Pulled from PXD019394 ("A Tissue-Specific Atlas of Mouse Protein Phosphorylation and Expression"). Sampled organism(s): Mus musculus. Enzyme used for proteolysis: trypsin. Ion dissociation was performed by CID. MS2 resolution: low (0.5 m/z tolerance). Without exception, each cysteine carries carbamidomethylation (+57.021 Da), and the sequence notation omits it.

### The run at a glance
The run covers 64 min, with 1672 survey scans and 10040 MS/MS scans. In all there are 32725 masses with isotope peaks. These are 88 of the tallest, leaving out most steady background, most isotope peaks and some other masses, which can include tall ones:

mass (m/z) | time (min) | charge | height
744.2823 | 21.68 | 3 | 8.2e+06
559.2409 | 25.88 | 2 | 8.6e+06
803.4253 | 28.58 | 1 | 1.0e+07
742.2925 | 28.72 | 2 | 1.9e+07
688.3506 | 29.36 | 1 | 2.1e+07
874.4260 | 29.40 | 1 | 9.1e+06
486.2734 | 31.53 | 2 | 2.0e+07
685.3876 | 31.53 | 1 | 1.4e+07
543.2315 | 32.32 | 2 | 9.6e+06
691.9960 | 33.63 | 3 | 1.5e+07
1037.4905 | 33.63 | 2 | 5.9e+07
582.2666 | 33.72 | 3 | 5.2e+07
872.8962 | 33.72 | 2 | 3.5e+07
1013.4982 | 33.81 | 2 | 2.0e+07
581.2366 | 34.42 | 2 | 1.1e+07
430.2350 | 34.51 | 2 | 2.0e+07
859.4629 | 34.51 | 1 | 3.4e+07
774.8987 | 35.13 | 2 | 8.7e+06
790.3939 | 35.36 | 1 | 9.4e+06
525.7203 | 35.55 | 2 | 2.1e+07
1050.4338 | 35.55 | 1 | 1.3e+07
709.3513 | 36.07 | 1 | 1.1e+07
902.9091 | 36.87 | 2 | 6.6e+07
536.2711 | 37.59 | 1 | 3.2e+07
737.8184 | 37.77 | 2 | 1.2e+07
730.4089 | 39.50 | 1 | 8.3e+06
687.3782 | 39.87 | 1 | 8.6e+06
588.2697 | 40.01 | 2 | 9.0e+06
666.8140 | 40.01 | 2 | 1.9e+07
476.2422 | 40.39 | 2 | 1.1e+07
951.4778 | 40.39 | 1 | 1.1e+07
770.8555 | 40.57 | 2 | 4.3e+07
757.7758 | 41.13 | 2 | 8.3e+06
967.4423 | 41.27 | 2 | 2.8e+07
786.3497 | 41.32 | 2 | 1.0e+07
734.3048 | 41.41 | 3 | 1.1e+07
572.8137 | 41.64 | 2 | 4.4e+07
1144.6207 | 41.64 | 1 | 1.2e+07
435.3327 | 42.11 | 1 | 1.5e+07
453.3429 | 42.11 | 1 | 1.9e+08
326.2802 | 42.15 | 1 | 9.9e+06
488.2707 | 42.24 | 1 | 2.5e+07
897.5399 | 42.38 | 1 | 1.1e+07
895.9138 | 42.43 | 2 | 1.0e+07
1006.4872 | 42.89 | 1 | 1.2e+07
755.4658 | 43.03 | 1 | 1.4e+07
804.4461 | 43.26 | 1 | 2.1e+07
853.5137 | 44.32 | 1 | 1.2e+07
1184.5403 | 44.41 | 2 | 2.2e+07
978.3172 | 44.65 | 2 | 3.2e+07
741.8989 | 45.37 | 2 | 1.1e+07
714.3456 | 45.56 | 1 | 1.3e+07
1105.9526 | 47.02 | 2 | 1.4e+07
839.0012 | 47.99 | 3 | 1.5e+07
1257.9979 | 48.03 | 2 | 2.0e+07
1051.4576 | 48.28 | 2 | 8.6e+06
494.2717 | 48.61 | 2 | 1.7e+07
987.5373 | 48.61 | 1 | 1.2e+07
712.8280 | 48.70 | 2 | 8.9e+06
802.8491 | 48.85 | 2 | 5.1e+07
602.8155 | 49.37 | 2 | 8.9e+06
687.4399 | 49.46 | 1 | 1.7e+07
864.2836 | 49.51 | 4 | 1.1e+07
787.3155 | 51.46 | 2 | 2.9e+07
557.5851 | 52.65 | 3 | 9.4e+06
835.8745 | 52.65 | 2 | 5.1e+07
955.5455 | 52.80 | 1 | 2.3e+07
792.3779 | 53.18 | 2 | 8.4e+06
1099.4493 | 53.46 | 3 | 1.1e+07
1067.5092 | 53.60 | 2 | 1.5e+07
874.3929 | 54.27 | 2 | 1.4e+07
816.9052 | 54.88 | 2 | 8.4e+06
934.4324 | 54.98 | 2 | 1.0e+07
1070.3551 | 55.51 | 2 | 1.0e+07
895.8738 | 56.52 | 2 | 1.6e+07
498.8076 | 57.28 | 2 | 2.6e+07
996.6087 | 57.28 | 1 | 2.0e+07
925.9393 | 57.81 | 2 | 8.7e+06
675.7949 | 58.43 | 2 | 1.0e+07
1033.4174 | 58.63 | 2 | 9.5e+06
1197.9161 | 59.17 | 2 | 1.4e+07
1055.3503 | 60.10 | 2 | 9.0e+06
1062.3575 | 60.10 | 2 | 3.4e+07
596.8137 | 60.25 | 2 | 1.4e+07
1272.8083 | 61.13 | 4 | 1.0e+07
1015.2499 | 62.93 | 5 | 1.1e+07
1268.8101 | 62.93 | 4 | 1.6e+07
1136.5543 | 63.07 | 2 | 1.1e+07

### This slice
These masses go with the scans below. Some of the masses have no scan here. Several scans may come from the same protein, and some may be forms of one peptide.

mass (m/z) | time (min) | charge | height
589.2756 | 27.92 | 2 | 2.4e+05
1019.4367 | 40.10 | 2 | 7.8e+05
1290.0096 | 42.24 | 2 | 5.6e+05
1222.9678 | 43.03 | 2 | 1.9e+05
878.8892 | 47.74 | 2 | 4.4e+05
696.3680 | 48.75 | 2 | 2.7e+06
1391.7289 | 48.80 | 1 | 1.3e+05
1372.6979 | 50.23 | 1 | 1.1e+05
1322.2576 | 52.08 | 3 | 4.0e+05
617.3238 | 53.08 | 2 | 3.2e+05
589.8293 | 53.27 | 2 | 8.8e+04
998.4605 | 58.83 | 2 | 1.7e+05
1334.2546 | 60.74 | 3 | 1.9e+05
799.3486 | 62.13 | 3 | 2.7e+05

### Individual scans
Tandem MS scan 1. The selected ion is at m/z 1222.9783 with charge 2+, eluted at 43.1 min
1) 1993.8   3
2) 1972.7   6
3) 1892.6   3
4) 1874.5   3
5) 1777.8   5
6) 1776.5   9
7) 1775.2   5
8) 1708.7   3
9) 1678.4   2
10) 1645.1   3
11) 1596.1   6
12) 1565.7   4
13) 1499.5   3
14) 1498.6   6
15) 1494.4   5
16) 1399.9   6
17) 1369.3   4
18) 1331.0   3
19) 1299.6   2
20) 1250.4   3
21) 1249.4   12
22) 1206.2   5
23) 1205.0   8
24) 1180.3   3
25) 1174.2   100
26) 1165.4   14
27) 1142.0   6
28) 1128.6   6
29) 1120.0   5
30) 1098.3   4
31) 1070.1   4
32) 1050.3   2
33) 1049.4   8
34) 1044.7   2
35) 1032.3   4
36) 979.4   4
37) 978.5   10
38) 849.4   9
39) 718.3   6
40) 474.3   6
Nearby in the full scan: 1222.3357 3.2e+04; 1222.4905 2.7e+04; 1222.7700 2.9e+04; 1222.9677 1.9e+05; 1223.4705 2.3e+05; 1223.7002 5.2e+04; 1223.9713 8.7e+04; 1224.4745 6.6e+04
Rank 1: GPEATDVS[Phospho]DEDEAAEMEDEAVR (confidence 75%); alternatively GPEAT[Phospho]DVSDEDEAAEMEDEAVR (confidence 15%)
The doubt is over which residue is modified.
Marked peaks (first sequence): 474.3 [y4], 718.3 [y6], 849.4 [y7], 978.5 [y8], 1049.4 [y9], 1249.4 [y11], 1776.5 [y16-H3PO4], 1972.7 [y17-NH3], 1098.3 [b11-H3PO4], 1369.3 [b14-H3PO4], 1498.6 [b15-H3PO4], 1174.2 [precursor-H3PO4(2+)], 979.4 [y8+i], 1050.3 [y9+i], 1250.4 [y11+i], 1499.5 [b15-H3PO4+i]

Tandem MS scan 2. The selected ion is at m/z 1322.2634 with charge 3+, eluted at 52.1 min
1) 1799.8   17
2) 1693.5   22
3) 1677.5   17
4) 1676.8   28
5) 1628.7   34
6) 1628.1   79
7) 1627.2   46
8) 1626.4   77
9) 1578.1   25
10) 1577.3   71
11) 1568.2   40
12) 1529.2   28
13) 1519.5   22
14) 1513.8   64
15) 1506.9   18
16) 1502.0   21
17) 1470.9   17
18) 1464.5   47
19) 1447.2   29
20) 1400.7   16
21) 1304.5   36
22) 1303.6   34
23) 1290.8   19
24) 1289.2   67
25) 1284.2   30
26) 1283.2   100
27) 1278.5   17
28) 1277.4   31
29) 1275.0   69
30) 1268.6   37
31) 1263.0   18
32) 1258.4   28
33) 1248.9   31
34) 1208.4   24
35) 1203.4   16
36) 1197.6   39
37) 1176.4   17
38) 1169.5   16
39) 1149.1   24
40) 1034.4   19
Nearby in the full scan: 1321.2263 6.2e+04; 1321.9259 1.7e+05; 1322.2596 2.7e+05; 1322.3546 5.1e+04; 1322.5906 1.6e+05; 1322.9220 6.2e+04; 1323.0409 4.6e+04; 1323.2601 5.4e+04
Rank 1: ELLALATPEPAGDCSSVSRGPS[Phospho]PAPADT[Phospho]EPPVEMPEK isolated at M+2 (confidence 20%); alternatively ELLALATPEPAGDCS[Phospho]SVSRGPS[Phospho]PAPADTEPPVEMPEK isolated at M+2 (confidence 10%); alternatively ELLALATPEPAGDCSSVS[Phospho]RGPS[Phospho]PAPADTEPPVEMPEK isolated at M+2 (confidence 10%); alternatively ELLALATPEPAGDCSS[Phospho]VSRGPS[Phospho]PAPADTEPPVEMPEK isolated at M+2 (confidence 10%)
The doubt is over which residue is modified.
Marked peaks (first sequence): 1176.4 [y21(2+)], 1263.0 [y23(2+)], 1400.7 [y25(2+)], 1626.4 [y30(2+)], 1676.8 [y31(2+)], 1203.4 [y34(3+)], 1464.5 [y27(2+) or y28-H3PO4(2+)], 1519.5 [y13 or b29(2+)], 1577.3 [y30-H3PO4(2+) or y29(2+)], 1289.2 [precursor-H3PO4(3+)]

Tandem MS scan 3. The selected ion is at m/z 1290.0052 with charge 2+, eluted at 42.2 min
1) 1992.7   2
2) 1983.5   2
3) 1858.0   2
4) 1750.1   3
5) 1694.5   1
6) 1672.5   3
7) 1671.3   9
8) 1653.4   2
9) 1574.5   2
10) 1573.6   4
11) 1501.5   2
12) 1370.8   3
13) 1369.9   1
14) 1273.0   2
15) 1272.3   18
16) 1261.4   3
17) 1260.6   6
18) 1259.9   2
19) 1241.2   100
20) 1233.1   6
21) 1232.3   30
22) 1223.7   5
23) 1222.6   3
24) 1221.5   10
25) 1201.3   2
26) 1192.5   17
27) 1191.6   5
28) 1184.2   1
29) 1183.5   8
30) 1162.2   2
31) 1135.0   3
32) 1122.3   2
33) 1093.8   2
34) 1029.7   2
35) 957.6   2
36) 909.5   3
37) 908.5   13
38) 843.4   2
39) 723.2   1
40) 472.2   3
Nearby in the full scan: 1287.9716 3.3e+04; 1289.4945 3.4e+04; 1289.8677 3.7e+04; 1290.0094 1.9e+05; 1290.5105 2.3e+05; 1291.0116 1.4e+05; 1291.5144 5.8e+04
Rank 1: DIAS[Phospho]ETDEHLS[Phospho]PTDGESYPVEK (confidence 70%); alternatively DIASET[Phospho]DEHLS[Phospho]PTDGESYPVEK (confidence 20%)
The doubt is over which residue is modified.
Marked peaks (first sequence): 472.2 [y4], 908.5 [y8], 1221.5 [y11], 1232.3 [y21(2+)], 1191.6 [b10], 1671.3 [b14], 1183.5 [y21-H3PO4(2+)], 1223.7 [y21-H2O(2+)], 843.4 [b8-H3PO4], 1260.6 [b11-H3PO4], 1573.6 [b14-H3PO4], 1241.2 [precursor-H3PO4(2+)], 909.5 [y8+i], 1222.6 [y11+i], 1261.4 [b11-H3PO4+i], 1574.5 [b14-H3PO4+i], 1672.5 [b14+i]

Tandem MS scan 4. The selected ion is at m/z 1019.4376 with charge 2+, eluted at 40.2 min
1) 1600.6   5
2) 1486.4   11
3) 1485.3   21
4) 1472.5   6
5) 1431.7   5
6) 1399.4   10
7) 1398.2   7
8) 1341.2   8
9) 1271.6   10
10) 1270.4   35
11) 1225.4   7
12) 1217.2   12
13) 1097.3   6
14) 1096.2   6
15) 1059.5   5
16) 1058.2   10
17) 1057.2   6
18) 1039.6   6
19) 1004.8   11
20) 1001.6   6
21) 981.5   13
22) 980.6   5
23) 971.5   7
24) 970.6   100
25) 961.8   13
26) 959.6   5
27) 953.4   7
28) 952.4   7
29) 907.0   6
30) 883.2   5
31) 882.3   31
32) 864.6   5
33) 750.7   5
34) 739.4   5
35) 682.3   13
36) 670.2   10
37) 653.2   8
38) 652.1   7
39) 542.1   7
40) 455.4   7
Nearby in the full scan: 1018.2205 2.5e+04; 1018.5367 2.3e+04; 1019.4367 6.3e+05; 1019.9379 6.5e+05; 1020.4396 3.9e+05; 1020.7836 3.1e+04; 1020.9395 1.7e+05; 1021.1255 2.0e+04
Rank 1: TGS[Phospho]NISGASSDVSLDEQYK (confidence 60%); alternatively T[Phospho]GSNISGASSDVSLDEQYK (confidence 30%); alternatively TGSNIS[Phospho]GASSDVSLDEQYK (confidence 5%)
The doubt is over which residue is modified.
Marked peaks (first sequence): 682.3 [y5], 882.3 [y7], 981.5 [y8], 1096.2 [y9], 1270.4 [y11], 1341.2 [y12], 1485.3 [y14], 1057.2 [b11], 1600.6 [b16], 542.1 [b6-H3PO4], 670.2 [b8-H3PO4], 1058.2 [b12-H3PO4], 1225.4 [b13-H2O], 970.6 [precursor-H3PO4(2+)], 883.2 [y7+i], 1271.6 [y11+i], 1486.4 [y14+i]

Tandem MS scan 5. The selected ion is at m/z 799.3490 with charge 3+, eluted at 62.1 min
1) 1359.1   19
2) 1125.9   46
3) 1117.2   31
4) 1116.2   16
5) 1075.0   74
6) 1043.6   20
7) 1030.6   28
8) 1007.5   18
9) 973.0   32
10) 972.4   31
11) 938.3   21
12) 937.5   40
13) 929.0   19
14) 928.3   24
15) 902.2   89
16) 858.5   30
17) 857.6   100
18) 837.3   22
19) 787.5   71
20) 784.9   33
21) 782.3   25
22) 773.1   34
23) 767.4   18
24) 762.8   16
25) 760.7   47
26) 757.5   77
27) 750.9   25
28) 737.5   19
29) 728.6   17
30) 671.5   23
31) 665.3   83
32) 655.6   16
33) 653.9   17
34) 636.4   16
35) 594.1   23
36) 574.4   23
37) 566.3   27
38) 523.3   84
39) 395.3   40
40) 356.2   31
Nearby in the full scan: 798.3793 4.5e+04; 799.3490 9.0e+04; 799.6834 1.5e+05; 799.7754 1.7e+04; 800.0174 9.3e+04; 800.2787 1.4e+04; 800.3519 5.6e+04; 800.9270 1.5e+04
Rank 1: S[Phospho]GSAASMAEEEASAVTTAAAQFTK (confidence 45%); alternatively SGS[Phospho]AASMAEEEASAVTTAAAQFTK (confidence 40%); alternatively SGSAAS[Phospho]MAEEEASAVTTAAAQFTK (confidence 10%)
The doubt is over which residue is modified.
Marked peaks (first sequence): 395.3 [y3], 523.3 [y4], 594.1 [y5], 665.3 [y6], 837.3 [y8], 938.3 [y9], 762.8 [y15(2+)], 972.4 [y19(2+)], 1007.5 [y20(2+)], 902.2 [b19(2+)], 937.5 [b20(2+)], 1075.0 [b22(2+)], 1125.9 [b23(2+)], 356.2 [b5-H3PO4], 574.4 [b7-H3PO4], 671.5 [b14-H2O(2+)], 782.3 [b17-H3PO4(2+)], 857.6 [b18-H2O(2+)], 928.3 [y18(2+) or b20-H2O(2+)]

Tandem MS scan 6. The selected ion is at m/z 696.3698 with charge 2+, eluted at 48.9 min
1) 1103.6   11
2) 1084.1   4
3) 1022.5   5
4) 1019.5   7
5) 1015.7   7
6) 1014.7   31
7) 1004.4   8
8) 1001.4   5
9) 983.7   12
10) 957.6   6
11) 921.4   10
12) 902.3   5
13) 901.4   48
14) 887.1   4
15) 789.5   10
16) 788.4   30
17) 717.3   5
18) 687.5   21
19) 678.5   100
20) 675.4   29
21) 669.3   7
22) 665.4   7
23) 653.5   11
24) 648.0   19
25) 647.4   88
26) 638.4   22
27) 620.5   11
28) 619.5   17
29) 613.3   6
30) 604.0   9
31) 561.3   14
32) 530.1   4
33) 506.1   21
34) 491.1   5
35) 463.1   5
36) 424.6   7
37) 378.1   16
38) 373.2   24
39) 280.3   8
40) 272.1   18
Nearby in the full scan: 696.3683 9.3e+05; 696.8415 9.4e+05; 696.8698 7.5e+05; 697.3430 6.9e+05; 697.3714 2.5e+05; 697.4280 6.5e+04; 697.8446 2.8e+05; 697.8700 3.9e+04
Rank 1: S[Phospho]PILLINTSTPR (confidence 99%)
Marked peaks: 272.1 [y2], 373.2 [y3], 561.3 [y5], 675.4 [y6], 788.4 [y7], 901.4 [y8], 1014.7 [y9], 378.1 [b3], 491.1 [b4], 717.3 [b6], 1019.5 [b9], 604.0 [y11-H2O(2+)], 280.3 [b3-H3PO4], 619.5 [b6-H3PO4], 921.4 [b9-H3PO4], 1001.4 [b9-H2O], 1022.5 [b10-H3PO4], 1103.6 [b10-NH3], 463.1 [a4], 647.4 [precursor-H3PO4(2+)], 687.5 [precursor-H2O(2+)], 789.5 [y7+i], 902.3 [y8+i], 1015.7 [y9+i]

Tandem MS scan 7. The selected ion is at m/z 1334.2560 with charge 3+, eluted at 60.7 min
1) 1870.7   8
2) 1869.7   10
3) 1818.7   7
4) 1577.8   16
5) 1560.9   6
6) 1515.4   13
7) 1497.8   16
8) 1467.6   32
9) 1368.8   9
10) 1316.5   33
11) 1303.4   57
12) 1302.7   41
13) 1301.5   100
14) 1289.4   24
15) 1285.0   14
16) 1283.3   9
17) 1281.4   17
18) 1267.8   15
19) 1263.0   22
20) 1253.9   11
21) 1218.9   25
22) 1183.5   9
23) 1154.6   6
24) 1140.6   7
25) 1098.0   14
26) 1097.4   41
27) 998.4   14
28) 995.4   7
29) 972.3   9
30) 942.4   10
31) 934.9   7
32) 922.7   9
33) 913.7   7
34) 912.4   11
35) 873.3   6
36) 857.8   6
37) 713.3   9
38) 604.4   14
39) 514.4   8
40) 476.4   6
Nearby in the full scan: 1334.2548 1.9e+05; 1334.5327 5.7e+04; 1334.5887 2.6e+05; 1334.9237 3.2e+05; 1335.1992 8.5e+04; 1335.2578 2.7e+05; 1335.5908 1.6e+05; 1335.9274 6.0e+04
Rank 1: [Acetyl]-AS[Phospho]ESDTEEFYDAPEDVHLGTGYPVGS[Phospho]PGKVGLLSFK (confidence 30%); alternatively [Acetyl]-ASES[Phospho]DTEEFYDAPEDVHLGTGYPVGS[Phospho]PGKVGLLSFK (confidence 30%); alternatively [Acetyl]-ASESDT[Phospho]EEFYDAPEDVHLGTGYPVGS[Phospho]PGKVGLLSFK (confidence 10%)
The doubt is over which residue is modified.
Marked peaks (first sequence): 1368.8 [y13], 922.7 [y18(2+)], 1097.4 [y21(2+)], 1154.6 [y22(2+)], 1267.8 [y24(2+)], 1303.4 [y25(2+)], 713.3 [b6], 1281.4 [b10], 1467.6 [b12], 1316.5 [b23(2+)], 476.4 [y4-H2O], 913.7 [y18-H2O(2+)], 1098.0 [y31-H3PO4(3+)], 873.3 [b8-H3PO4], 1183.5 [b10-H3PO4], 1218.9 [y24-H3PO4(2+) or y23(2+)], 1301.5 [precursor-H3PO4(3+)]

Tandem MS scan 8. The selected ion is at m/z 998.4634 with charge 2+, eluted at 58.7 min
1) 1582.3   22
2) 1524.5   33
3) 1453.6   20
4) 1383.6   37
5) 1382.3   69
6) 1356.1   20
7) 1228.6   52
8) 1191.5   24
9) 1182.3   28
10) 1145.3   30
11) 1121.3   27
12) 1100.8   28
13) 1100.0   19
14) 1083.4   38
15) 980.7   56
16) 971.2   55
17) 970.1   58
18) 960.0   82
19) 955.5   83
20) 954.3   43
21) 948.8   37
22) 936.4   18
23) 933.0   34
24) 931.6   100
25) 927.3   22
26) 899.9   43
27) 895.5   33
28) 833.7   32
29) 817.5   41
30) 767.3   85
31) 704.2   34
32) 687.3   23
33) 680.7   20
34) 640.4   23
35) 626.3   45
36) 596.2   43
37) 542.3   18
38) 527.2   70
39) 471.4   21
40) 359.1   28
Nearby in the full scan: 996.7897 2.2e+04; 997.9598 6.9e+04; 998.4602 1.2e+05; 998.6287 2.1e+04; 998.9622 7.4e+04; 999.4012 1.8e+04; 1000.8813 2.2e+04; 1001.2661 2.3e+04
Rank 1: unidentified

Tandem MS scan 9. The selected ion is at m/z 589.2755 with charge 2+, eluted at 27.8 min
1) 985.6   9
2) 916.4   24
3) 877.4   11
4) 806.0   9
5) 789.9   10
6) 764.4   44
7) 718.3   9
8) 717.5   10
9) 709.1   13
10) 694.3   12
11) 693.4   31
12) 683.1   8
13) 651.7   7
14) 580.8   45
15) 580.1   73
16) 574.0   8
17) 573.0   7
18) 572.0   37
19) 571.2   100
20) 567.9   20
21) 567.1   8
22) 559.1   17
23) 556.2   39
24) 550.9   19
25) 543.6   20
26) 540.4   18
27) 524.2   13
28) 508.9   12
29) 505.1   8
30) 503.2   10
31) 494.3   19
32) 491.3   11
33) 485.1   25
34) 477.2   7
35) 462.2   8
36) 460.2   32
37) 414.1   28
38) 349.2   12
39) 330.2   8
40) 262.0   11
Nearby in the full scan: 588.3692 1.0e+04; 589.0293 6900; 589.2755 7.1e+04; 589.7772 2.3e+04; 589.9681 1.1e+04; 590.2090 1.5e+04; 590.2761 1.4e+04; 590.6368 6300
Rank 1: [Carbamyl]-EQIASEQSSR (confidence 90%)
Marked peaks: 262.0 [y2], 349.2 [y3], 477.2 [y4], 693.4 [y6], 764.4 [y7], 877.4 [y8], 503.2 [y9(2+)], 414.1 [b3], 485.1 [b4], 916.4 [b8], 460.2 [y4-NH3], 683.1 [b6-H2O], 580.1 [precursor-H2O(2+)], 694.3 [y6+i]

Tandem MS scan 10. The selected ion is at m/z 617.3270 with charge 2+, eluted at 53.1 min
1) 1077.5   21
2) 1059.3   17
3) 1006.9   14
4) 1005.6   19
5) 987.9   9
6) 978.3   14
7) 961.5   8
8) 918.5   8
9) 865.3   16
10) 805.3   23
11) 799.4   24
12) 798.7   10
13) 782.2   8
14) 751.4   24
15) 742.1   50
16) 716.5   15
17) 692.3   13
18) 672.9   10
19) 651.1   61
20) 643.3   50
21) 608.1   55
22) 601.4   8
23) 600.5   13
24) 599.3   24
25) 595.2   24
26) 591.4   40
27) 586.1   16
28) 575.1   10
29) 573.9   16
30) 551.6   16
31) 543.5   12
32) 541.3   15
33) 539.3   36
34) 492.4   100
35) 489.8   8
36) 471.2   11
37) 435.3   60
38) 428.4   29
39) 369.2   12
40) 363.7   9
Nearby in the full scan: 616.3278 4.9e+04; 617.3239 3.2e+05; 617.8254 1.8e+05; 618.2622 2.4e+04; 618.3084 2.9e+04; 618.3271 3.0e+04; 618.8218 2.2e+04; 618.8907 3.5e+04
Rank 1: [Carbamyl]-LVLNCVGPYR (confidence 90%)
Marked peaks: 435.3 [y3], 492.4 [y4], 591.4 [y5], 751.4 [y6], 865.3 [y7], 978.3 [y8], 489.8 [y8(2+)], 1077.5 [y9], 539.3 [y9(2+)], 369.2 [b3], 643.3 [b5], 799.4 [b7], 961.5 [y8-NH3], 608.1 [precursor-H2O(2+)]

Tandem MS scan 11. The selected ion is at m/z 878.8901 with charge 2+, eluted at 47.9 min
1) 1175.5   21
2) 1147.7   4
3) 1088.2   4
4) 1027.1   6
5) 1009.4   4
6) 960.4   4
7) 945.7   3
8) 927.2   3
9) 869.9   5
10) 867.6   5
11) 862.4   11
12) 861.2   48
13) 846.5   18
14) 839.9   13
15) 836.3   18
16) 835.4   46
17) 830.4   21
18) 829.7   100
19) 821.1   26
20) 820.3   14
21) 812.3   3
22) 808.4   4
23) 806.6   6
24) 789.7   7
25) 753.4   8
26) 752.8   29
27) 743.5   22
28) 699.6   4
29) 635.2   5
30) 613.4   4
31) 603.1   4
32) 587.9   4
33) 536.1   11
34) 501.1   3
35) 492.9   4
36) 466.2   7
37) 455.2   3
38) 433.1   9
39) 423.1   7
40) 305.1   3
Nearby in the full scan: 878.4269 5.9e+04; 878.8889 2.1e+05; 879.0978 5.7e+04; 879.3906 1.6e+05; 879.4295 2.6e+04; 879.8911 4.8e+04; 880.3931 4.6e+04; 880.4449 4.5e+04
Rank 1: AT[Phospho]PTMSEESPLDLTGK (confidence 90%)
Marked peaks: 305.1 [y3], 743.5 [y7], 830.4 [y8], 1175.5 [y11], 752.8 [y14(2+)], 927.2 [b8], 433.1 [b4-H2O], 423.1 [a4], 829.7 [precursor-H3PO4(2+)], 869.9 [precursor-H2O(2+)]

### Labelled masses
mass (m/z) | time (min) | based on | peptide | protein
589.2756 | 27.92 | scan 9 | [Carbamyl]-EQIASEQSSR | Sccpdh
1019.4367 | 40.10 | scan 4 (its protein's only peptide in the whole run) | TGS[Phospho]NISGASSDVSLDEQYK (site uncertain) | Osbp (rests on one peptide)
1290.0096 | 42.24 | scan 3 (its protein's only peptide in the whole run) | DIAS[Phospho]ETDEHLS[Phospho]PTDGESYPVEK (site uncertain) | Akap17b (rests on one peptide)
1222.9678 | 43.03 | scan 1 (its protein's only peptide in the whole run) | GPEATDVS[Phospho]DEDEAAEMEDEAVR (site uncertain) | Plcd1 (rests on one peptide)
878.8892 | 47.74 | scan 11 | AT[Phospho]PTMSEESPLDLTGK | Sipa1l3
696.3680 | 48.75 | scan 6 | S[Phospho]PILLINTSTPR | Sycp2
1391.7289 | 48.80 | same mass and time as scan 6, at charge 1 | S[Phospho]PILLINTSTPR | Sycp2
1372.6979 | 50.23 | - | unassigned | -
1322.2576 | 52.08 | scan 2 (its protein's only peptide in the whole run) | ELLALATPEPAGDCSSVSRGPS[Phospho]PAPADT[Phospho]EPPVEMPEK isolated at M+2 (only a guess) | Telomere length regulation protein TEL2 homolog (Q6ZQ70), if the peptide is right (rests on one peptide)
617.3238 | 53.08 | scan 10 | [Carbamyl]-LVLNCVGPYR | Sccpdh
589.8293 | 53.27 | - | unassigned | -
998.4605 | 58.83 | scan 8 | unassigned | -
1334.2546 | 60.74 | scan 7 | [Acetyl]-AS[Phospho]ESDTEEFYDAPEDVHLGTGYPVGS[Phospho]PGKVGLLSFK (only a guess) | Wdr44, if the peptide is right
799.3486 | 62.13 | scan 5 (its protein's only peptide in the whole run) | S[Phospho]GSAASMAEEEASAVTTAAAQFTK (site uncertain) | Chd8 (rests on one peptide)

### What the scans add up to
- Scans 9 and 10: 2 peptides of Saccharopine dehydrogenase-like oxidoreductase (Sccpdh, Q8R127). These scans cover residues 30-39 and 94-103 of its 429 residues.